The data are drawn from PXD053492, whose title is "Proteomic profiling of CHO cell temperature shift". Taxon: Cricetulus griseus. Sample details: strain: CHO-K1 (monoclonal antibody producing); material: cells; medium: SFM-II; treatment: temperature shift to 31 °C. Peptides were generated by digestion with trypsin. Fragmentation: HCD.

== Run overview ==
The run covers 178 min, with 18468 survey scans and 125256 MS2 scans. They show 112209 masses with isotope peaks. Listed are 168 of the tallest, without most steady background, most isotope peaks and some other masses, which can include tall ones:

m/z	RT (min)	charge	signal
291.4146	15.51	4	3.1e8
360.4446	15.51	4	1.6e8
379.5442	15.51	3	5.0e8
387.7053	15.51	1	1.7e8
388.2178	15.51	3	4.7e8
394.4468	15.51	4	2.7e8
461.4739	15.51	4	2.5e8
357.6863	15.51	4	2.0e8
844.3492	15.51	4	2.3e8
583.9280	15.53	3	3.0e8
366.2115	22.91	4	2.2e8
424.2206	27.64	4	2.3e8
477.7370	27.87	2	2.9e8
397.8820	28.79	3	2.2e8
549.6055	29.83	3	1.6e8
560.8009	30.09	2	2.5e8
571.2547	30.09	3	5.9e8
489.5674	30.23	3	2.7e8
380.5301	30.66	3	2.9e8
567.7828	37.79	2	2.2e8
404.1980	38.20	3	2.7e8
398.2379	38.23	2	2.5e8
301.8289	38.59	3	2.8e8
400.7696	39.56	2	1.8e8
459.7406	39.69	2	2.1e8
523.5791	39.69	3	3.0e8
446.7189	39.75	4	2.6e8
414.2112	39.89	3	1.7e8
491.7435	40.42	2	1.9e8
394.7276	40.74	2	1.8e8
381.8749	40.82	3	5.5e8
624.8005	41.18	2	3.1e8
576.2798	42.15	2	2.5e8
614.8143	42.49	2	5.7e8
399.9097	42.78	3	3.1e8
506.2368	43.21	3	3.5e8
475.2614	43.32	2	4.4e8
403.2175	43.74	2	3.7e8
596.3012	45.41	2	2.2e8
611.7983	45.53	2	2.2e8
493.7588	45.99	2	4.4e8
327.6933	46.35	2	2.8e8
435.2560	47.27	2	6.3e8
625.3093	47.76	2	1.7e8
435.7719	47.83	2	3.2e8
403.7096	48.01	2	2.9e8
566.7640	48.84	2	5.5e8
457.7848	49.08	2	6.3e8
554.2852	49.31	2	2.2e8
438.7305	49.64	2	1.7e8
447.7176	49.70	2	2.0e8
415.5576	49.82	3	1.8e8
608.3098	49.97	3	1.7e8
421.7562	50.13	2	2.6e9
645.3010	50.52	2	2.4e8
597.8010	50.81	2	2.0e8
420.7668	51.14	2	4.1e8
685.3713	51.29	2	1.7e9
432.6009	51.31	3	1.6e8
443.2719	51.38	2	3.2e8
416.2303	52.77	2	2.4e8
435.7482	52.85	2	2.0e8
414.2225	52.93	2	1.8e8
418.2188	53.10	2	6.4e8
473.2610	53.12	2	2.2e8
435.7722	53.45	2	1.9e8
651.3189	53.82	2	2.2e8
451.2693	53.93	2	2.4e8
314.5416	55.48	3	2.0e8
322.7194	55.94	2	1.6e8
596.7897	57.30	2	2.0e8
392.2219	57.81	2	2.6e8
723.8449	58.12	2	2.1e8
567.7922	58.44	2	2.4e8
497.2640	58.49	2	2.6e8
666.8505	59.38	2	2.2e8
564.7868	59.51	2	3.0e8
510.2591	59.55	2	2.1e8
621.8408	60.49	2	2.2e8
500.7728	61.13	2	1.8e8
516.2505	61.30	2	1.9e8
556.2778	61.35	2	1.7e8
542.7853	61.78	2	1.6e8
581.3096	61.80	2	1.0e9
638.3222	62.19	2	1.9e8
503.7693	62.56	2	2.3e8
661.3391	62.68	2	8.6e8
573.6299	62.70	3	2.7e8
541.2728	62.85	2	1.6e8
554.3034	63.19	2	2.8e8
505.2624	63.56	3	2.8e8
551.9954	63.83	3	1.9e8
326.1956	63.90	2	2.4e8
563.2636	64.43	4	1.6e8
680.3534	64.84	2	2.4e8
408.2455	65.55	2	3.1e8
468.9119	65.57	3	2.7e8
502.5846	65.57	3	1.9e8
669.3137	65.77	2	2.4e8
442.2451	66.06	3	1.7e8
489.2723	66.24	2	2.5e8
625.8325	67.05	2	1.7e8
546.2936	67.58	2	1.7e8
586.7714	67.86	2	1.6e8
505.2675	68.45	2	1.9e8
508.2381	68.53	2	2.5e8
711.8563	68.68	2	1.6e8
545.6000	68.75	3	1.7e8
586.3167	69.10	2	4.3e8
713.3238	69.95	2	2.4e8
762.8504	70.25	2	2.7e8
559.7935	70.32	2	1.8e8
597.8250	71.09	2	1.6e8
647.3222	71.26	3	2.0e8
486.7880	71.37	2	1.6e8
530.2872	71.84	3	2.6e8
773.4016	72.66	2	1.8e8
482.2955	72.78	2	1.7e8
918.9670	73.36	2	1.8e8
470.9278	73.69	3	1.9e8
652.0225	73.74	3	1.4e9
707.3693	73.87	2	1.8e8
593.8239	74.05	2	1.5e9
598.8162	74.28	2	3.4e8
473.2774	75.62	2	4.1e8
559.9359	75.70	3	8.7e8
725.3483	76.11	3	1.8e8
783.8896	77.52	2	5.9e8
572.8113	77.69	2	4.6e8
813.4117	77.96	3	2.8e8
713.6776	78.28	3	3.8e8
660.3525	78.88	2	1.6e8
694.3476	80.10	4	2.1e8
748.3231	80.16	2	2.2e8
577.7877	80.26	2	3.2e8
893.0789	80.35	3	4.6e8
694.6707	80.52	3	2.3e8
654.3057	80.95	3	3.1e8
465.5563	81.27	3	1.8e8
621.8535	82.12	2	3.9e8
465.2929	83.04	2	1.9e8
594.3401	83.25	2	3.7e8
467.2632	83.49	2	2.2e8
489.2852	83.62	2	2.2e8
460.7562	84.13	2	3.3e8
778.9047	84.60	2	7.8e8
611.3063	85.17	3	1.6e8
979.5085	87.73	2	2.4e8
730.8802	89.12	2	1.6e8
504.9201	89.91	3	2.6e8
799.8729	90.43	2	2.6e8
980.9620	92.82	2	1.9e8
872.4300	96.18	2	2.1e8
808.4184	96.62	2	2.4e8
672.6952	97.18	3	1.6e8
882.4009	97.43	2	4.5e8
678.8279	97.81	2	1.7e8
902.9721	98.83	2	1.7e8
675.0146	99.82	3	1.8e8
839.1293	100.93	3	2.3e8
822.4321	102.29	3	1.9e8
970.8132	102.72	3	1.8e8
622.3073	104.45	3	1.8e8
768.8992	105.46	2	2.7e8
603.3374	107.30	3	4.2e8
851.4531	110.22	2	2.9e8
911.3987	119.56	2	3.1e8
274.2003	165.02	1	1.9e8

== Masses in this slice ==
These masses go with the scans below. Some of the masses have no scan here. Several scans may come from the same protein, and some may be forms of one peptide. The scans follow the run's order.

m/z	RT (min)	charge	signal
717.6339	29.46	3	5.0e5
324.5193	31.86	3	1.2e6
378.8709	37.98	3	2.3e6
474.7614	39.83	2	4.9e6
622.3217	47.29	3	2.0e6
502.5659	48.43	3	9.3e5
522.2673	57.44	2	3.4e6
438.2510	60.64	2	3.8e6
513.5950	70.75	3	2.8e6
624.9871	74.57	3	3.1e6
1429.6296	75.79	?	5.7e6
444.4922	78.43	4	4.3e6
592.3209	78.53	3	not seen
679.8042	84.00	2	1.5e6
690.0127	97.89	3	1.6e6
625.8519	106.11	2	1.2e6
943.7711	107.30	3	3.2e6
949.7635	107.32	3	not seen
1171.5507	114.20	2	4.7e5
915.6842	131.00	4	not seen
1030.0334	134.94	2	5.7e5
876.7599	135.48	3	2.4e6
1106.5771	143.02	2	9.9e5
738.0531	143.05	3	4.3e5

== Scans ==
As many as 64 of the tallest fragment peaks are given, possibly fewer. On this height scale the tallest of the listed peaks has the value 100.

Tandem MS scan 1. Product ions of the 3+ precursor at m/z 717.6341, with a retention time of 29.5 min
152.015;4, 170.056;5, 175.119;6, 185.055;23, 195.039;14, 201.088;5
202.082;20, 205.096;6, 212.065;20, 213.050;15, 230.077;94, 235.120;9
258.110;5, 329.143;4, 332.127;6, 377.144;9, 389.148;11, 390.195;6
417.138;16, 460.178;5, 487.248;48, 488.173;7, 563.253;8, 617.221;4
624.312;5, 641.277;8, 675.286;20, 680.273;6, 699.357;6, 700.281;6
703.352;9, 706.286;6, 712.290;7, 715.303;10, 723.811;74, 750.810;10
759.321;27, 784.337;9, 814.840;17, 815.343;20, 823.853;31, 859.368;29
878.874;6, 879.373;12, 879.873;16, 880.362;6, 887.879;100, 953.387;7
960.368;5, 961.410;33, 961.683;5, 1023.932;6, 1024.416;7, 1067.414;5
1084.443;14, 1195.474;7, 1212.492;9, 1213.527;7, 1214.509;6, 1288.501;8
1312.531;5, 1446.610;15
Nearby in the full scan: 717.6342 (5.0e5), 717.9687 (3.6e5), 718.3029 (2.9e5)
Fragment assignments:
390.195  y3 +NEK
487.248  y4 +P
624.312  y5 +H
784.337  y6 +C[Carbamidomethyl]
1084.443  y9 +NGE
1212.492  y10 +Q
675.286  y11++ +H
1446.610  y12 +P
723.811  y12++
759.321  y13++ +A
823.853  y14++ +E
859.368  y15++ +A
887.879  y16++ +G
961.410  y17++ +F
641.277  y17+++
230.077  b2 +DN
377.144  b3 +F
235.120  y4-H2O++
953.387  y8-NH3
1067.414  y9-NH3
1195.474  y10-NH3
715.303  y12-NH3++
750.810  y13-NH3++
814.840  y14-H2O++
815.343  y14-NH3++
878.874  y16-H2O++
879.373  y16-NH3++
212.065  b2-H2O
213.050  b2-NH3
417.138  b4-NH3
488.173  b5-NH3
617.221  b6-NH3
202.082  a2
201.088  AE internal
205.096  FG internal
329.143  GAEA internal
879.873  y16-NH3++ 13C
Top hit: DNFGAEAPHQNGEC[Carbamidomethyl]HPNEK (99%)

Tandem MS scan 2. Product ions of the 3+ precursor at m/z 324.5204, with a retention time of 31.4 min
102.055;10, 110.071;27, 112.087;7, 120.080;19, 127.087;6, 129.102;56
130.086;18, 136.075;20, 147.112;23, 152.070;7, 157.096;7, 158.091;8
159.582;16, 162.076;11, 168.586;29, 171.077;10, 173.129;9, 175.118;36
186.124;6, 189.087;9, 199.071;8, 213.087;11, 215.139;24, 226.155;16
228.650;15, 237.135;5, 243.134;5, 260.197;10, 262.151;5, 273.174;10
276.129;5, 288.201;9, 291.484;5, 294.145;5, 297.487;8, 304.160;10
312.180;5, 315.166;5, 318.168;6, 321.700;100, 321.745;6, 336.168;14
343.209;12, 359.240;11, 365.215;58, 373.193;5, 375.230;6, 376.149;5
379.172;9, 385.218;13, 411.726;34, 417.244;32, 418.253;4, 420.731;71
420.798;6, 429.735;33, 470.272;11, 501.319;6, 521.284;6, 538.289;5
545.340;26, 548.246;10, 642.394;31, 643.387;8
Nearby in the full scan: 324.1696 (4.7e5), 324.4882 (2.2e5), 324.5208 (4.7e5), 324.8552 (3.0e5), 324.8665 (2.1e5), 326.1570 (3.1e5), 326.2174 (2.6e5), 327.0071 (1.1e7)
Fragment assignments:
175.118  y1 +R
304.160  y2 +E
417.244  y3 +L
545.340  y4 +K
273.174  y4++
642.394  y5 +P
321.700  y5++
365.215  y6++ +S
429.735  y7++ +E
243.134  b2 +IE
158.091  y1-NH3
420.731  y7-H2O++
538.289  b5-NH3
215.139  a2
226.155  PK internal
102.055  imm E
112.087  imm R-NH3
Top hit: IESPKLER (99%)

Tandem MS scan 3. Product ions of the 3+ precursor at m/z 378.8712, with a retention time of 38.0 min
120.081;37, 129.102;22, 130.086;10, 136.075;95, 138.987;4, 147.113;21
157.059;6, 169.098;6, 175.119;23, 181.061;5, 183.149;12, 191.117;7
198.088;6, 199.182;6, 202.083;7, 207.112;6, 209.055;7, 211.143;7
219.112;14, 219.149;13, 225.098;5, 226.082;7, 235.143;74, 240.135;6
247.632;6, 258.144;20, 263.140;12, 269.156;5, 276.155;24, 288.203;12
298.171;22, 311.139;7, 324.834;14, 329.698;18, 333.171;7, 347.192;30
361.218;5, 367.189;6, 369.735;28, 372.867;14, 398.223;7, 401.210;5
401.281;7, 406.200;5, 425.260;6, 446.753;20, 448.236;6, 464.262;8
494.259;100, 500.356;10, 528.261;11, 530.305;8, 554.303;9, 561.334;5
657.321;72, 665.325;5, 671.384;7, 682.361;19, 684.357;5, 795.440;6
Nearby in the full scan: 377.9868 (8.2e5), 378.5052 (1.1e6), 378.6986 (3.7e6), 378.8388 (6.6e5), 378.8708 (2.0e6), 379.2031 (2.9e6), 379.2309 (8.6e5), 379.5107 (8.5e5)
Fragment assignments:
175.119  y1 +R
288.203  y2 +L
425.260  y3 +H
554.303  y4 +E
682.361  y5 +Q
795.440  y6 +L
398.223  y6++
446.753  y7++ +P
298.171  y7+++
333.171  y5-NH3++
225.098  b2-H2O
226.082  b2-NH3
372.867  p-H2O+++
Top hit: QNPLQEHLR (90%)

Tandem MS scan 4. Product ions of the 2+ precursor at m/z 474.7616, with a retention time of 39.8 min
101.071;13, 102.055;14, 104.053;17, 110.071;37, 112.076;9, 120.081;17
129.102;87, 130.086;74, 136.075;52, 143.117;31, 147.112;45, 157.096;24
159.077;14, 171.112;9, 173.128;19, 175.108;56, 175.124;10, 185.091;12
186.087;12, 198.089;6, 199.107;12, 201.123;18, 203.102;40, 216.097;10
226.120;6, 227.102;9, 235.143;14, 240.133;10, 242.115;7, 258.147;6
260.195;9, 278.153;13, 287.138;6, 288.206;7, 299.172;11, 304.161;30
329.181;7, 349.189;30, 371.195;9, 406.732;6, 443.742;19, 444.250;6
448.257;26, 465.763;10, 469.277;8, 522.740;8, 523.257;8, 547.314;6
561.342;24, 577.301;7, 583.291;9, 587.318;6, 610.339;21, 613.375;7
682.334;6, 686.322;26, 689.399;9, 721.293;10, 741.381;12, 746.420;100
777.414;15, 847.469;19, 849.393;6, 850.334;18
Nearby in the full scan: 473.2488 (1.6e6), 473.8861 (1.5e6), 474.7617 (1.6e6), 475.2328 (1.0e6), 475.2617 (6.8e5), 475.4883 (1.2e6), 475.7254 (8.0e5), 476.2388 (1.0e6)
Fragment assignments:
147.112  y1 +K
278.153  y2 +M
349.189  y3 +A
448.257  y4 +V
561.342  y5 +I
689.399  y6 +Q
746.420  y7 +G
847.469  y8 +T
203.102  b2 +TT
129.102  y1-H2O
130.086  y1-NH3
185.091  b2-H2O
242.115  b3-H2O
175.108  a2
143.117  VA-CO internal
159.077  TG internal
171.112  VA internal
186.087  GQ internal
299.172  GQI internal
101.071  imm Q
104.053  imm M
Top hit: TTGQIVAMK (99%)

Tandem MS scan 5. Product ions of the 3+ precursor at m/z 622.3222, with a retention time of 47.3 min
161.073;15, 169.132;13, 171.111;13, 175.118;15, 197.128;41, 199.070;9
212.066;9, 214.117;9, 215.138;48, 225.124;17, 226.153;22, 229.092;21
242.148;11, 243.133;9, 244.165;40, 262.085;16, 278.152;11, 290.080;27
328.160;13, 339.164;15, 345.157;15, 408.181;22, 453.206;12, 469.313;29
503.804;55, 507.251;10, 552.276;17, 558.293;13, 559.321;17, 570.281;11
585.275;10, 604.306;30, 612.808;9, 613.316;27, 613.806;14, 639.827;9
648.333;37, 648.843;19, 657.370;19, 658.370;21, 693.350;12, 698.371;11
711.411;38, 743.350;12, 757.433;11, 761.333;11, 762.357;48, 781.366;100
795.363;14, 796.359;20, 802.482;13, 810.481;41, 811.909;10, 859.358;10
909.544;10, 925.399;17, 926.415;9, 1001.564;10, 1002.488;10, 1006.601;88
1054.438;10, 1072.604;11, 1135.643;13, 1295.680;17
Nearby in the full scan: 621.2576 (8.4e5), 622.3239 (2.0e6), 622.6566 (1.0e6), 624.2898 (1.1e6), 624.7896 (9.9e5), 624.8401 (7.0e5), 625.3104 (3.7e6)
Fragment assignments:
244.165  y2 +PK
469.313  y4 +PK
711.411  y6 +NQ
810.481  y7 +V
909.544  y8 +V
1006.601  y9 +P
503.804  y9++
1135.643  y10 +E
1295.680  y11 +C[Carbamidomethyl]
648.333  y11++
811.909  y14++ +NNV
243.133  b2 +EL
570.281  b5 +NNV
859.358  b7 +C[Carbamidomethyl]E
226.153  y2-H2O
559.321  y10-H2O++
639.827  y11-NH3++
225.124  b2-H2O
339.164  b3-H2O
453.206  b4-H2O
552.276  b5-H2O
215.138  a2
169.132  PV-CO internal
197.128  PV internal
214.117  NV internal
229.092  NN internal
262.085  C[Carbamidomethyl]E-CO internal
290.080  C[Carbamidomethyl]E internal
328.160  NNV internal
Top hit: ELNNVC[Carbamidomethyl]EPVVNQPKPK (99%)

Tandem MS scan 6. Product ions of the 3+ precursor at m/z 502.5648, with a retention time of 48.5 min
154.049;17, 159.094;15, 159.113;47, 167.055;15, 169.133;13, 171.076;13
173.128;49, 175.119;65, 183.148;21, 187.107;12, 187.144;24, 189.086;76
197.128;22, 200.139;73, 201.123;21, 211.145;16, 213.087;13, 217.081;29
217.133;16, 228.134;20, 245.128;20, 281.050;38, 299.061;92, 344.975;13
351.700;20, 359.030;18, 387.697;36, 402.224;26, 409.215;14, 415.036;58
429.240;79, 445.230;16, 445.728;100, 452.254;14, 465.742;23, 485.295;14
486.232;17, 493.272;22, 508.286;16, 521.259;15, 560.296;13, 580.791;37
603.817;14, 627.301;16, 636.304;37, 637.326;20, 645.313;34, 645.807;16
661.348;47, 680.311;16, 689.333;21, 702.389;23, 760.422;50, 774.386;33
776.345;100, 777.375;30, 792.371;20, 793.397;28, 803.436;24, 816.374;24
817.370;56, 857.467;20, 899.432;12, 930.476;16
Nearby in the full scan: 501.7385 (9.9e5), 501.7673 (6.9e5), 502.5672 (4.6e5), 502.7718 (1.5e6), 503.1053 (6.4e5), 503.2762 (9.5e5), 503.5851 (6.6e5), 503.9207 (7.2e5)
Fragment assignments:
175.119  y1 +R
409.215  y3 +FS
508.286  y4 +V
637.326  y5 +E
774.386  y6 +H
387.697  y6++
930.476  y8 +GV
465.742  y8++
580.791  y10++ +TE
645.313  y11++ +E
217.081  b2 +SE
521.259  y9-H2O++
636.304  y11-H2O++
189.086  a2
Top hit: SEETEGVHEVFSR (99%)

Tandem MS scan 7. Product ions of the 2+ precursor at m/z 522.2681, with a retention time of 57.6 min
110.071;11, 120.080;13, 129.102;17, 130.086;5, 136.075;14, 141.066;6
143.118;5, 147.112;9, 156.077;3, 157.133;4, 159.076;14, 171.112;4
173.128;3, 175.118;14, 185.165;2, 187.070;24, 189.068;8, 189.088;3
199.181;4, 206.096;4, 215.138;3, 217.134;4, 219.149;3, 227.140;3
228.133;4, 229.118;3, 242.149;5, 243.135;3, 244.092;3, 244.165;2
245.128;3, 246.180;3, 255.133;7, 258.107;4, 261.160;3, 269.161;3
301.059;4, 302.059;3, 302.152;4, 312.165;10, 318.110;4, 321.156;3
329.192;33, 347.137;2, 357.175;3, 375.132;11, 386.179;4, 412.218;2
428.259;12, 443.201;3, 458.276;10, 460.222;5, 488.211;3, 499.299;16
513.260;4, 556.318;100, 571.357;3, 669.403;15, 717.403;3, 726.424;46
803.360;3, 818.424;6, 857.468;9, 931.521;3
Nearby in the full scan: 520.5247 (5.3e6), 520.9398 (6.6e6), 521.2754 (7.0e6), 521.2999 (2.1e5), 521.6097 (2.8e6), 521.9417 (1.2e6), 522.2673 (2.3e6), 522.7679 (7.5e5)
Fragment assignments:
175.118  y1 +R
329.192  y3 +PG
428.259  y4 +V
499.299  y5 +A
556.318  y6 +G
669.403  y7 +L
726.424  y8 +G
857.468  y9 +M
187.070  b2 +GE
318.110  b3 +M
375.132  b4 +G
488.211  b5 +L
312.165  y3-NH3
159.076  a2
347.137  a4
460.222  a5
513.260  p-H2O++
143.118  GL-CO internal
171.112  GL internal
189.068  MG internal
228.133  GLG internal
242.149  LGA internal
302.152  MGL internal
Top hit: GEMGLGAVPGR (99%)

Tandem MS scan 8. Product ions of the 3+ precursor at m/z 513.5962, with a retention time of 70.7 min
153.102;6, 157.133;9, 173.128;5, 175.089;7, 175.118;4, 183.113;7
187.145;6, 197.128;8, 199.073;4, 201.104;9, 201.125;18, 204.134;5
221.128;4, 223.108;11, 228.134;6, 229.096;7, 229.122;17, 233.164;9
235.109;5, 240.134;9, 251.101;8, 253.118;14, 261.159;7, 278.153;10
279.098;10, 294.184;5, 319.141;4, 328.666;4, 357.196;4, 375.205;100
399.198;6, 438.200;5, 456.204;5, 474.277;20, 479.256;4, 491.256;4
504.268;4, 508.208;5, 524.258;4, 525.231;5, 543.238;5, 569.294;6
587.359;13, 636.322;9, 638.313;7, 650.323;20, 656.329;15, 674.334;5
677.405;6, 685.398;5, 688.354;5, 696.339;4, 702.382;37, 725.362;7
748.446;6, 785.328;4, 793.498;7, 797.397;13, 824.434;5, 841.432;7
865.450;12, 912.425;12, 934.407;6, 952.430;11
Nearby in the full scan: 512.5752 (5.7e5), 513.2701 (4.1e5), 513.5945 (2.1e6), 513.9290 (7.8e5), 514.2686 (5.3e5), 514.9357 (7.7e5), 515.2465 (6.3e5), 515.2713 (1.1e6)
Fragment assignments:
278.153  y2 +MK
375.205  y3 +P
474.277  y4 +V
587.359  y5 +L
294.184  y5++
702.382  y6 +D
865.450  y7 +Y
674.334  b6
952.430  b8 +YD
357.196  y3-H2O
240.134  b2-H2O
456.204  b4-H2O
229.096  b4-NH3++
569.294  b5-H2O
656.329  b6-H2O
328.666  b6-H2O++
934.407  b8-H2O
524.258  b9-H2O++
173.128  SL-CO internal
183.113  SL-H2O internal
197.128  VP internal
201.125  SL internal
223.108  SY-CO internal
251.101  SY internal
279.098  YD internal
Top hit: EKESLSYDLVPMK (99%)

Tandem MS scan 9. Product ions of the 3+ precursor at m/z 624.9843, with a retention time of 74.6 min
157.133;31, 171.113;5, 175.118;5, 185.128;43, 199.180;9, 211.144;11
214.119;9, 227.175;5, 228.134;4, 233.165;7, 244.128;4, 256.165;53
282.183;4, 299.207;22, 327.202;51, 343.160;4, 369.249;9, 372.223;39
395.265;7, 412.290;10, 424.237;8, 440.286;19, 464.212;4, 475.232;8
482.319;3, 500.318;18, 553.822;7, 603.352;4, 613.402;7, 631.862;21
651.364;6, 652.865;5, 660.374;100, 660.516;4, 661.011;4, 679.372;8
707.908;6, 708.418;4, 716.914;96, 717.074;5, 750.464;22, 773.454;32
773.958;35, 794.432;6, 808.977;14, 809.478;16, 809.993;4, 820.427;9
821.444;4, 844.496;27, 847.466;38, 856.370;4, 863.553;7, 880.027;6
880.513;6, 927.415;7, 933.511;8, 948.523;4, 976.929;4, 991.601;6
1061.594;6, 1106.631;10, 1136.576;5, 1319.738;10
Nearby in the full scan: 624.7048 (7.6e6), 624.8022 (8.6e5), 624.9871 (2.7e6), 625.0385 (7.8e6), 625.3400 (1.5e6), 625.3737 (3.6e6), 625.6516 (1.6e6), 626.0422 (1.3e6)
Fragment assignments:
175.118  y1 +R
679.372  y5
847.466  y7 +PA
424.237  y7++
856.370  b8
927.415  b9 +A
464.212  b9++
Top hit: NDDKTPQGAVPAYLLDR (90%)
Looks chimeric with: LAAAILGGVDQIHIKPGAK, charge 3, m/z 624.71; its peaks: b2 185.128, b3 256.165, b4 327.202, y4 372.223, b5 440.286, y5 500.318, y6 613.402, y7 750.464, y9 991.601, y10 1106.631, y13 1319.738

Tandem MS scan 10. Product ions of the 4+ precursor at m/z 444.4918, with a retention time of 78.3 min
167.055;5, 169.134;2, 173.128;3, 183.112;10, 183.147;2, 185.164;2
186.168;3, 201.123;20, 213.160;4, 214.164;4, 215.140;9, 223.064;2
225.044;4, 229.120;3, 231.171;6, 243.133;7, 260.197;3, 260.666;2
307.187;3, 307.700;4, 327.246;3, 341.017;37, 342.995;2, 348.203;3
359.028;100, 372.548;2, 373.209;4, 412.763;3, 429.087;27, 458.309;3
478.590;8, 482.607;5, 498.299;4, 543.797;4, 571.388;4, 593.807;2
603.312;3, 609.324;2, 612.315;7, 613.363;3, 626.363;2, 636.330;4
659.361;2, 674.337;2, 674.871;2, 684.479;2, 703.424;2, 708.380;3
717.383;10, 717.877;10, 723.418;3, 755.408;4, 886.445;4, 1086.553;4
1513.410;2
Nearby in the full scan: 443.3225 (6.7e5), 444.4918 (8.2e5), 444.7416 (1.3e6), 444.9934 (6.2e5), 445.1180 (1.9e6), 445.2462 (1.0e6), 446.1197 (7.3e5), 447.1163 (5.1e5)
Fragment assignments:
260.197  y2 +LK
498.299  y4 +TH
626.363  y5 +Q
755.408  y6 +E
886.445  y7 +M
1086.553  y9 +SL
612.315  y10++ +H
717.383  y12++ +PL
478.590  y12+++
243.133  b2 +IE
603.312  y10-H2O++
708.380  y12-H2O++
215.140  a2
Top hit: IEVPLHSLMEQTHLK (99%)

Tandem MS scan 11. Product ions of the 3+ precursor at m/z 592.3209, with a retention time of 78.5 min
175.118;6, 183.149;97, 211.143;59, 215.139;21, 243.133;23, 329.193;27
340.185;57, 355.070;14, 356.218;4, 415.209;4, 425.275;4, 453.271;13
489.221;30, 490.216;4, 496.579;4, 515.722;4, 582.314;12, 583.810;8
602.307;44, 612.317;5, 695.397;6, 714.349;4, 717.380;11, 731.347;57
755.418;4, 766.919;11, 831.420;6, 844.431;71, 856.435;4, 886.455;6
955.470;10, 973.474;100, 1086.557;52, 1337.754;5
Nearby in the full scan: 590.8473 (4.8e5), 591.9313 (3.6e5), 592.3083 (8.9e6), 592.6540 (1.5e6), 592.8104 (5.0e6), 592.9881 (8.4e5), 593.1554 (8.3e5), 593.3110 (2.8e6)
Same neutral mass as scan 10, in a different charge state and at about the same time. Recurring here: scan 10's b2, y6, y7, y9, y10++ and y12++.
Fragment assignments:
755.418  y6
886.455  y7 +M
1086.557  y9 +SL
612.317  y10++ +H
717.380  y12++ +PL
766.919  y13++ +V
243.133  b2 +IE
215.139  a2
Top hit: IEVPLHSLMEQTHLK (85%); alternatively something unlisted (15%)
Looks chimeric with: PLELELC[Carbamidomethyl]PGR, charge 2, m/z 592.31; its peaks: y1 175.118, b2 211.143, y3 329.193, b3 340.185, b4 453.271, b5 582.314, y5 602.307, b6 695.397, y7 844.431, y8 973.474

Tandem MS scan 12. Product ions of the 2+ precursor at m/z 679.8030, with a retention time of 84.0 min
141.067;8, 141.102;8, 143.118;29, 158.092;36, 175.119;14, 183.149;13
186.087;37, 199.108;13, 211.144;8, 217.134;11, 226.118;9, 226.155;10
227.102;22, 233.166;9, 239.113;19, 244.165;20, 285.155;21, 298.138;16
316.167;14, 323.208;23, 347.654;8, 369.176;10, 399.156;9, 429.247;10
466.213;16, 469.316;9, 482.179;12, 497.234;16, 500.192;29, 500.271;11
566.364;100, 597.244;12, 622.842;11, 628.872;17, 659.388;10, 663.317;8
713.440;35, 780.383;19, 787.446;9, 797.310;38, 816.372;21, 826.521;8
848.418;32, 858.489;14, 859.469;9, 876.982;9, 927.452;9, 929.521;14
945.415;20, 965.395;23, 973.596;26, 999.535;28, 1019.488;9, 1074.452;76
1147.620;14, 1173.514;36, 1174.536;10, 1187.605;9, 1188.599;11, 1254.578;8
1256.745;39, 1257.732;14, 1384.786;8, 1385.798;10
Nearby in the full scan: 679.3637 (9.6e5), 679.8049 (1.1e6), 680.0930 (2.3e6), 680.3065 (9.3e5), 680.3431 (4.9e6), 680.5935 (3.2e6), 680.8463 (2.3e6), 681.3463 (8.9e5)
Fragment assignments:
175.119  y1 +R
816.372  y6
945.415  y7 +E
1074.452  y8 +E
1173.514  y9 +V
186.087  b2 +NA
285.155  b3 +V
158.092  a2
Top hit: NAVEECVYEFR (99%)

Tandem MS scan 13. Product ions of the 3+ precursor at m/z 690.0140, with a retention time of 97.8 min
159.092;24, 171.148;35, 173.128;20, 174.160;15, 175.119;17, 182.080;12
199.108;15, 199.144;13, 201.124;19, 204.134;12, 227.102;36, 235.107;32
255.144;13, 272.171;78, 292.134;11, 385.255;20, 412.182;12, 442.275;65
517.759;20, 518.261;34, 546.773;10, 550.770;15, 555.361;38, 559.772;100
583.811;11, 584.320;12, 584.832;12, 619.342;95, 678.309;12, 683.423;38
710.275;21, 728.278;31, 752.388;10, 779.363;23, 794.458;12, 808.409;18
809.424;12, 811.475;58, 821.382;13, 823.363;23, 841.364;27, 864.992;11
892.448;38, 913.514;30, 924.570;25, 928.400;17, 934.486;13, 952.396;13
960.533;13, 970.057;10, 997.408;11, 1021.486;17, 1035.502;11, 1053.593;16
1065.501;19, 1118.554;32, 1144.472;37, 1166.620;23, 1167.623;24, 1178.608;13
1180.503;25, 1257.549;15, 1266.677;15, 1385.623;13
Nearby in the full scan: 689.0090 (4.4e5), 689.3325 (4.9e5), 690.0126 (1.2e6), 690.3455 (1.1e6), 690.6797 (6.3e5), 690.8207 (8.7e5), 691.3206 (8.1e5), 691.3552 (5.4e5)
Fragment assignments:
175.119  y1 +R
272.171  y2 +P
385.255  y3 +L
442.275  y4 +G
555.361  y5 +L
683.423  y6 +Q
811.475  y7 +Q
924.570  y8 +L
1053.593  y9 +E
728.278  b7
841.364  b8 +L
928.400  b9 +S
1144.472  b11 +SE
1257.549  b12 +L
1385.623  b13 +Q
255.144  y2-NH3
794.458  y7-NH3
710.275  b7-H2O
823.363  b8-H2O
412.182  b8-H2O++
997.408  b10-H2O
Top hit: HSVDSDSLSSELQQLGLPR (99%)
Looks chimeric with: DFPELTMEVDGK, charge 2, m/z 690.82; its peaks: y2 204.134, y6 678.309, y7 779.363, y8 892.448, y9 1021.486

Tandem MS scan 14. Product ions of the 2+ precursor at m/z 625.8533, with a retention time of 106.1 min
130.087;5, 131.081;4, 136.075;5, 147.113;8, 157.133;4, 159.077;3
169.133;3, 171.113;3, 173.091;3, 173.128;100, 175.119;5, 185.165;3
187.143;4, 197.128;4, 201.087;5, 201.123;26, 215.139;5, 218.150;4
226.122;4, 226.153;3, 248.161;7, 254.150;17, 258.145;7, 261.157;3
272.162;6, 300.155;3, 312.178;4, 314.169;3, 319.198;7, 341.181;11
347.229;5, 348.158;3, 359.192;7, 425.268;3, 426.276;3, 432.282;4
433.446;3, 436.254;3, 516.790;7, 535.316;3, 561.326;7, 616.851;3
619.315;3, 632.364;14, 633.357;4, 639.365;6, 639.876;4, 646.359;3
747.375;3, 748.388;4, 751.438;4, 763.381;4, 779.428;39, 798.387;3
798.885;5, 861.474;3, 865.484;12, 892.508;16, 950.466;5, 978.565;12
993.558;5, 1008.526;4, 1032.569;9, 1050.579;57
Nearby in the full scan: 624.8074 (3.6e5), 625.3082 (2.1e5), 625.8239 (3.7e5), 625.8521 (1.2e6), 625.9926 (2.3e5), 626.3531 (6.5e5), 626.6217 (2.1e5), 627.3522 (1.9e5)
Fragment assignments:
147.113  y1 +K
248.161  y2 +T
319.198  y3 +A
432.282  y4 +L
561.326  y5 +E
632.364  y6 +A
779.428  y7 +F
892.508  y8 +I
993.558  y9 +T
1050.579  y10 +G
201.123  b2 +SI
258.145  b3 +G
359.192  b4 +T
130.087  y1-NH3
1032.569  y10-H2O
516.790  y10-H2O++
341.181  b4-H2O
173.128  a2
616.851  p-H2O++
131.081  GT-CO internal
159.077  GT internal
171.113  IG internal
173.091  AT internal
187.143  TI-CO internal
197.128  TI-H2O internal
201.087  AE internal
215.139  TI internal
254.150  IGT-H2O internal
261.157  IF internal
272.162  IGT internal
314.169  AEL internal
348.158  FAE internal
Top hit: SIGTIFAELATK (99%)

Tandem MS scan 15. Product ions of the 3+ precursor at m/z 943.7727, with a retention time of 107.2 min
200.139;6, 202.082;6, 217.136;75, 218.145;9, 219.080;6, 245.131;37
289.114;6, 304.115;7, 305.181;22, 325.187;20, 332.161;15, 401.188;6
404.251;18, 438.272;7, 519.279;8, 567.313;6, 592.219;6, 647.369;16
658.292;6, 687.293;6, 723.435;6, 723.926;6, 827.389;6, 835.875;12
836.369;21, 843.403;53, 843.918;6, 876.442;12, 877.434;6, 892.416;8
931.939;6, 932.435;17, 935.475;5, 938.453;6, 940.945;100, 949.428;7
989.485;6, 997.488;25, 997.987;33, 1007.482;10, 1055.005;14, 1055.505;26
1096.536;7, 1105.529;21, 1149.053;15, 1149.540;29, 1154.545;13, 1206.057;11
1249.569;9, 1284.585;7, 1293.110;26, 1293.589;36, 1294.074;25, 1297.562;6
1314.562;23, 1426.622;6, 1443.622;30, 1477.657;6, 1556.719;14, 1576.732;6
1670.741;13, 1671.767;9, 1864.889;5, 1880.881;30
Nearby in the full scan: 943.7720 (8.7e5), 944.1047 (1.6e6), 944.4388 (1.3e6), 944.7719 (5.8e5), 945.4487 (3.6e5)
Fragment assignments:
305.181  y3 +SAK
404.251  y4 +V
519.279  y5 +D
647.369  y6 +K
876.442  y8 +ND
1007.482  y9 +M
1154.545  y10 +F
1314.562  y11 +C[Carbamidomethyl]
1443.622  y12 +E
1556.719  y13 +I
1670.741  y14 +N
835.875  y14++
892.416  y15++ +L
1880.881  y16 +P
940.945  y16++
997.488  y17++ +L
1055.005  y18++ +D
1105.529  y19++ +T
1149.053  y20++ +S
1206.057  y21++ +N
1249.569  y22++ +S
1293.110  y23++ +S
245.131  b2 +LM
332.161  b3 +S
949.428  b9
200.139  y2-H2O
989.485  y9-H2O
1297.562  y11-NH3
1426.622  y12-NH3
931.939  y16-H2O++
932.435  y16-NH3++
1096.536  y19-H2O++
1284.585  y23-NH3++
401.188  b4-H2O
217.136  a2
202.082  SN internal
219.080  MS internal
289.114  SSN internal
304.115  STD internal
325.187  PLN internal
438.272  LPLN internal
567.313  PLNIE internal
836.369  y14++ 13C
997.987  y17++ 13C
1055.505  y18++ 13C
Top hit: LMSSNSTDLPLNIEC[Carbamidomethyl]FMNDKDVSAK (99%)

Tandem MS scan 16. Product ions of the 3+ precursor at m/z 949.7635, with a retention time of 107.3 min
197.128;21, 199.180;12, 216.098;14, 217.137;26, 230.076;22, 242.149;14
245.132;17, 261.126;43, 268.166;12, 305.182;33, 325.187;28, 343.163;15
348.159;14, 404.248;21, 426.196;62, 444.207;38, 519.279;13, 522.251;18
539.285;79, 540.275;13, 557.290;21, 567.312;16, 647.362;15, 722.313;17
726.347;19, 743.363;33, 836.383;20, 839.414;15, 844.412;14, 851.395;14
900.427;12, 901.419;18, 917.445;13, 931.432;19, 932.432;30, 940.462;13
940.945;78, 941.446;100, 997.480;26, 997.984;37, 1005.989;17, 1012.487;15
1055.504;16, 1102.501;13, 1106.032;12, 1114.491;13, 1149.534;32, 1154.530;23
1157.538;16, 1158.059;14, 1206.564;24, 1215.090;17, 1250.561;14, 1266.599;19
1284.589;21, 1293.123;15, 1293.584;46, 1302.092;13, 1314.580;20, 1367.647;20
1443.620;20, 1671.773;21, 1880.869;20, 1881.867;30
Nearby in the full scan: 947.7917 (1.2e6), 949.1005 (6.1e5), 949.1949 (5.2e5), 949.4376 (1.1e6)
Fragment assignments:
305.182  y3 +SAK
404.248  y4 +V
519.279  y5 +D
647.362  y6 +K
1154.530  y10
1314.580  y11 +C[Carbamidomethyl]
1443.620  y12 +E
722.313  y12++
836.383  y14++ +N[Deamidated]I
1881.867  y16 +PL
941.446  y16++
997.984  y17++ +L
1055.504  y18++ +D
1106.032  y19++ +T
1149.534  y20++ +S
1206.564  y21++ +N
1293.584  y23++ +SS
261.126  b2 +LM[Oxidation]
348.159  b3 +S
932.432  y16-H2O++
1284.589  y23-H2O++
197.128  b2-CH4SO
1157.538  b11-H2O
Top hit: LM[Oxidation]SSNSTDLPLN[Deamidated]IEC[Carbamidomethyl]FMNDKDVSAK with an M+1 precursor (90%)

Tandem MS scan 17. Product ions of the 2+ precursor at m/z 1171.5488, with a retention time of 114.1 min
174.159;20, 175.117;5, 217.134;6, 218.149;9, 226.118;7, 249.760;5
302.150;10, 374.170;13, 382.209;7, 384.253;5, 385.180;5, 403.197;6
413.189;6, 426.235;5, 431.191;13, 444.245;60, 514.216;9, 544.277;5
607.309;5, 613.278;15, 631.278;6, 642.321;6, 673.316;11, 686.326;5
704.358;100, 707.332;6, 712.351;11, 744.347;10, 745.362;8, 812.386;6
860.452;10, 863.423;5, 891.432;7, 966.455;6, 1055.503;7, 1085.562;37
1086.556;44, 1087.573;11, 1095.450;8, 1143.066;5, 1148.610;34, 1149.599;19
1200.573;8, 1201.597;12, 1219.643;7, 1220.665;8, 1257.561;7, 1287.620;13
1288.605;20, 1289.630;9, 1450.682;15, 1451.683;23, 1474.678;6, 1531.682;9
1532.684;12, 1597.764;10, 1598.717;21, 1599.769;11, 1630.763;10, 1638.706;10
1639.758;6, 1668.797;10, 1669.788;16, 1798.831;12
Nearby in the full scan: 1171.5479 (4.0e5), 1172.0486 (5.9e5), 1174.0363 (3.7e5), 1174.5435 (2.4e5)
Fragment assignments:
218.149  y2 +AK
444.245  y4 +PE
607.309  y5 +Y
704.358  y6 +P
860.452  y8 +GV
1085.562  y10 +PQ
1200.573  y11 +D
1287.620  y12 +S
1450.682  y13 +Y
1597.764  y14 +F
1668.797  y15 +A
302.150  b3 +GPF
431.191  b4 +E
544.277  b5 +L
673.316  b6 +E
744.347  b7 +A
891.432  b8 +F
426.235  y4-H2O
403.197  a4
863.423  a8
226.118  PQ internal
374.170  PFE internal
382.209  PQGV internal
642.321  PQGVPY internal
1451.683  y13 13C
1669.788  y15 13C
Top hit: GPFELEAFYSDPQGVPYPEAK with an M+1 precursor (85%); alternatively something unlisted (15%)

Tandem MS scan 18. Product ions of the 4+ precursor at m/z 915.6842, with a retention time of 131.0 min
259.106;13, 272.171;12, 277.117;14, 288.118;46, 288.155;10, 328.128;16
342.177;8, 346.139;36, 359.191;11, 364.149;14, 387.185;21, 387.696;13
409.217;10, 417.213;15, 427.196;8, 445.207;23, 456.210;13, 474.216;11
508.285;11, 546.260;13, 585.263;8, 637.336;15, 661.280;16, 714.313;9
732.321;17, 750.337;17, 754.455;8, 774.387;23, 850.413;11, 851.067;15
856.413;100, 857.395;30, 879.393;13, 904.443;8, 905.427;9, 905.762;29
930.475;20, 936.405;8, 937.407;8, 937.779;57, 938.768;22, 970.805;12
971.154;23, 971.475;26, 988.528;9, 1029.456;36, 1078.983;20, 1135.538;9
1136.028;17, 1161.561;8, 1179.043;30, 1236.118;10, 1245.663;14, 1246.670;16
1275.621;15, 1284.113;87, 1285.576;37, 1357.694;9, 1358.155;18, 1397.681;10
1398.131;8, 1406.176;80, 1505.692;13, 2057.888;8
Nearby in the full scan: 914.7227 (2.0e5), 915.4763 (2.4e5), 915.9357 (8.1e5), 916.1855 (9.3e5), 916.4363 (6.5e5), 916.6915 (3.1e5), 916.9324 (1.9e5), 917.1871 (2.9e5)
Relative to scan 6, this peptide measures about 2154.04 Da heavier. Shared peaks include scan 6's y3, y4, y5, y6, y6++ and y8.
Fragment assignments:
409.217  y3 +FSR
508.285  y4 +V
637.336  y5 +E
774.387  y6 +H
387.696  y6++
930.475  y8 +GV
1505.692  y13
879.393  y15++ +HD
936.405  y16++ +N
2057.888  y17 +W
1029.456  y17++
1078.983  y18++ +V
1135.538  y19++ +L
1179.043  y20++ +S
1284.113  y22++ +PI
856.413  y22+++
905.427  y23+++ +F
1406.176  y24++ +P
937.779  y24+++
970.805  y25+++ +V
277.117  b2 +EF
364.149  b3 +S
750.337  b7
1275.621  y22-NH3++
1397.681  y24-NH3++
259.106  b2-H2O
346.139  b3-H2O
445.207  b4-H2O
546.260  b5-H2O
661.280  b6-H2O
732.321  b7-H2O
288.118  TDA internal
288.155  SVT internal
387.185  VTDA internal
905.762  y23+++ 13C
Top hit: EFSVTDAVPFPISLVWNHDSEETEGVHEVFSR (99%)

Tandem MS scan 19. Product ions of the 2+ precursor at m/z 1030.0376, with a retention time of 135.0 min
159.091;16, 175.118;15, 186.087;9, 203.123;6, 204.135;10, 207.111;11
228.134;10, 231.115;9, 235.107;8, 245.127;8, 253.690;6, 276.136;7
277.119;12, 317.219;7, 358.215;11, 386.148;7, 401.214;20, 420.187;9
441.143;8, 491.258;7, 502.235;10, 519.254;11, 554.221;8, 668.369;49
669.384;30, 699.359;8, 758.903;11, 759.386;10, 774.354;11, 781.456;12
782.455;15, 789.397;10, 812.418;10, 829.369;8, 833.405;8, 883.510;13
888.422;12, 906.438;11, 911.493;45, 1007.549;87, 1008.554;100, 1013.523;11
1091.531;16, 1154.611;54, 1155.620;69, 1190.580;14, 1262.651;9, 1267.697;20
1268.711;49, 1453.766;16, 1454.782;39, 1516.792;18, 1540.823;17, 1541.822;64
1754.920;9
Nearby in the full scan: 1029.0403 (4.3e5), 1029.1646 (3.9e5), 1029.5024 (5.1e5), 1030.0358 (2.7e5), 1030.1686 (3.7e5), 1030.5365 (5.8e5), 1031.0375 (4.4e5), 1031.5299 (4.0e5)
Fragment assignments:
175.118  y1 +R
401.214  y3 +PE
668.369  y6 +PGL
781.456  y7 +L
1007.549  y9 +PE
1154.611  y10 +F
1267.697  y11 +L
1453.766  y12 +W
1540.823  y13 +S
235.107  b2 +FS
420.187  b4 +AN
519.254  b5 +V
502.235  b5-NH3
774.354  b7-H2O
888.422  b8-NH3
207.111  a2
491.258  a5
159.091  imm W
1008.554  y9 13C
1155.620  y10 13C
Top hit: FSANVSWLFPELPGLPER (99%)

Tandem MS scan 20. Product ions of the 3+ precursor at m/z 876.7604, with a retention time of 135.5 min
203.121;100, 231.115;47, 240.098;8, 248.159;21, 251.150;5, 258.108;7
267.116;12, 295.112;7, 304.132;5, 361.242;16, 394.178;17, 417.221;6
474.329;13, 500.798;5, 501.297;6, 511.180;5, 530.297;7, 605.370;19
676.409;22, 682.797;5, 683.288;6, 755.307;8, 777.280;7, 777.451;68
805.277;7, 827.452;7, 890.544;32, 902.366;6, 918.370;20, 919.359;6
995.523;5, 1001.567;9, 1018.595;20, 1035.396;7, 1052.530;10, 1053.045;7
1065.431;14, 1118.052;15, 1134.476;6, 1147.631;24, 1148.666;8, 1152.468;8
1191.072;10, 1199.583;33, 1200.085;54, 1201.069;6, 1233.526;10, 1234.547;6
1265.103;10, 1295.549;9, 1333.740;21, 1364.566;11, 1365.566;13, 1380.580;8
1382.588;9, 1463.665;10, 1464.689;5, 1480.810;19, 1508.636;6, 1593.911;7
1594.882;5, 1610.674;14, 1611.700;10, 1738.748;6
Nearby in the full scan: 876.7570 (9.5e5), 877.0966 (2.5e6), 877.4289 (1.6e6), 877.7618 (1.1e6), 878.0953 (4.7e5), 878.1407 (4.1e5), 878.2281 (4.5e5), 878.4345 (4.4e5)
Fragment assignments:
248.159  y2 +TK
361.242  y3 +L
474.329  y4 +L
605.370  y5 +M
676.409  y6 +A
777.451  y7 +T
890.544  y8 +I
1018.595  y9 +Q
1147.631  y10 +E
1333.740  y12 +SV
1480.810  y13 +F
1593.911  y14 +L
1052.530  y18++
1118.052  y19++ +M
1199.583  y20++ +Y
1265.103  y21++ +M
231.115  b2 +VM
394.178  b3 +Y
1035.396  b8
1295.549  b10 +LF
1382.588  b11 +S
1610.674  b13 +VE
1738.748  b14 +Q
1191.072  b20++
1001.567  y9-NH3
500.798  y9-H2O++
501.297  y9-NH3++
1364.566  b11-H2O
682.797  b11-H2O++
203.121  a2
240.098  EQ-H2O internal
251.150  HL internal
258.108  EQ internal
267.116  MY-CO internal
295.112  MY internal
304.132  TAM internal
511.180  DEEH internal
1200.085  y20++ 13C
1365.566  b11-H2O 13C
Top hit: VMYMDEEHLFSVEQITAMLLTK (99%)

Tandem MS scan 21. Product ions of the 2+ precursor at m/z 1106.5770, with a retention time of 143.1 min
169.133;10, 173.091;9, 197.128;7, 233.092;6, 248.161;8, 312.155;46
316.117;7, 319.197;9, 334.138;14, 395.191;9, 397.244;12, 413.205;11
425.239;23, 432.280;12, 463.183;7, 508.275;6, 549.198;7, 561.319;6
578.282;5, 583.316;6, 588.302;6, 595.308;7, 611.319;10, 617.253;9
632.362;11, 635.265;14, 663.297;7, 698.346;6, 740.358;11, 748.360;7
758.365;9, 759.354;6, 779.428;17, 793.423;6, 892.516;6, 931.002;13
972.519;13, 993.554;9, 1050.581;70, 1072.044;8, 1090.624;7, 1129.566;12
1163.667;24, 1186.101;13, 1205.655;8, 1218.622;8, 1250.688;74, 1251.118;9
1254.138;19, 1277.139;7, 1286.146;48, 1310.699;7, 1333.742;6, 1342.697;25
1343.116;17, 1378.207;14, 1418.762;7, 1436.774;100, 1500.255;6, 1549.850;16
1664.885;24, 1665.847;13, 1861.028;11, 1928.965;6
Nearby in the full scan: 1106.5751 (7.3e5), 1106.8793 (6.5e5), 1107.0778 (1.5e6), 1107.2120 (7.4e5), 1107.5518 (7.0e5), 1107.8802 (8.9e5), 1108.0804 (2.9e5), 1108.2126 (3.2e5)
Compared with scan 14, the neutral mass is about 961.45 Da heavier. The peaks in common include scan 14's y3, y4, y5, y6, y7, y8, y9 and y10.
Fragment assignments:
248.161  y2 +TK
319.197  y3 +A
432.280  y4 +L
561.319  y5 +E
632.362  y6 +A
779.428  y7 +F
892.516  y8 +I
993.554  y9 +T
1050.581  y10 +G
1163.667  y11 +I
1250.688  y12 +S
1436.774  y13 +W
1549.850  y14 +I
1664.885  y15 +D
1861.028  y17 +PV
931.002  y17++
663.297  b6
1418.762  y13-H2O
972.519  y18-H2O++
233.092  b2-H2O
334.138  b3-H2O
758.365  b7-H2O
169.133  PV-CO internal
197.128  PV internal
312.155  PVD internal
413.205  TPVD internal
425.239  PVDI internal
611.319  PVDIW internal
698.346  PVDIWS internal
Top hit: YSTPVDIWSIGTIFAELATK (99%)
Looks chimeric with: TAFDEAIAELDTLSEESYKDSTLIM[Oxidation]QLLR, charge 3, m/z 1106.88; its peaks: b2 173.091, b6 635.265, y9 1090.624, y10 1205.655, y11 1333.742, y16 1928.965

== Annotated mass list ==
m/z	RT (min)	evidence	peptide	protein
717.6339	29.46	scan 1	DNFGAEAPHQNGEC[Carbamidomethyl]HPNEK	HSPH1
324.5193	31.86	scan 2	IESPKLER	HSPH1
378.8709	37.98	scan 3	QNPLQEHLR	Commd4
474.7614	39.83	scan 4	TTGQIVAMK	Cdk1
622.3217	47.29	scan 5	ELNNVC[Carbamidomethyl]EPVVNQPKPK	HSPH1
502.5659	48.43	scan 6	SEETEGVHEVFSR	HSPH1
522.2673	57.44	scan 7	GEMGLGAVPGR	Hyi
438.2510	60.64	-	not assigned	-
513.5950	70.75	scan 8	EKESLSYDLVPMK	HSPH1
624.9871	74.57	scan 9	NDDKTPQGAVPAYLLDR	Nsa2
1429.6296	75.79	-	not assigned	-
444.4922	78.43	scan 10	IEVPLHSLMEQTHLK	HSPH1
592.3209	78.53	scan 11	IEVPLHSLMEQTHLK	HSPH1
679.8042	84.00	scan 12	NAVEECVYEFR	HSPH1
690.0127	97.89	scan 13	HSVDSDSLSSELQQLGLPR	Commd4
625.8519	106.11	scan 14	SIGTIFAELATK	Cdk1
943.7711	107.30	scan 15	LMSSNSTDLPLNIEC[Carbamidomethyl]FMNDKDVSAK	HSPH1
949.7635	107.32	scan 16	LM[Oxidation]SSNSTDLPLN[Deamidated]IEC[Carbamidomethyl]FMNDKDVSAK with an M+1 precursor	HSPH1
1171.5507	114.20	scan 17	GPFELEAFYSDPQGVPYPEAK with an M+1 precursor	HSPH1
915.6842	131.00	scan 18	EFSVTDAVPFPISLVWNHDSEETEGVHEVFSR	HSPH1
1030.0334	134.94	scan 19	FSANVSWLFPELPGLPER	Hyi
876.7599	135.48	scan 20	VMYMDEEHLFSVEQITAMLLTK	HSPH1
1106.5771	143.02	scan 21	YSTPVDIWSIGTIFAELATK	Cdk1
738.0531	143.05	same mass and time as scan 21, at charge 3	YSTPVDIWSIGTIFAELATK	Cdk1

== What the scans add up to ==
- Scans 1, 2, 5, 6, 8, 10, 11, 12, 15, 16, 17, 18 and 20: 11 peptides of Heat shock protein 105 kDa (HSPH1, Q60446). These scans cover residues 83-95, 103-124, 276-300, 317-331, 391-422, 438-458, 637-647, 792-815 and 832-850 of its 858 residues.
- Scans 3 and 13: 2 peptides of COMM domain-containing protein 4 isoform X1 (Commd4, A0A9J7G217). These scans cover residues 82-100 and 131-139 of its 216 residues.
- Scans 4, 14 and 21: 3 peptides of Cell division control protein 2-like (Cdk1, G3HVL1). These scans cover residues 25-33 and 181-200 of its 297 residues.
- Scans 7 and 19: 2 peptides of Putative hydroxypyruvate isomerase (Hyi, A0A9J7F9V6). These scans cover residues 6-23 and 72-82 of its 277 residues.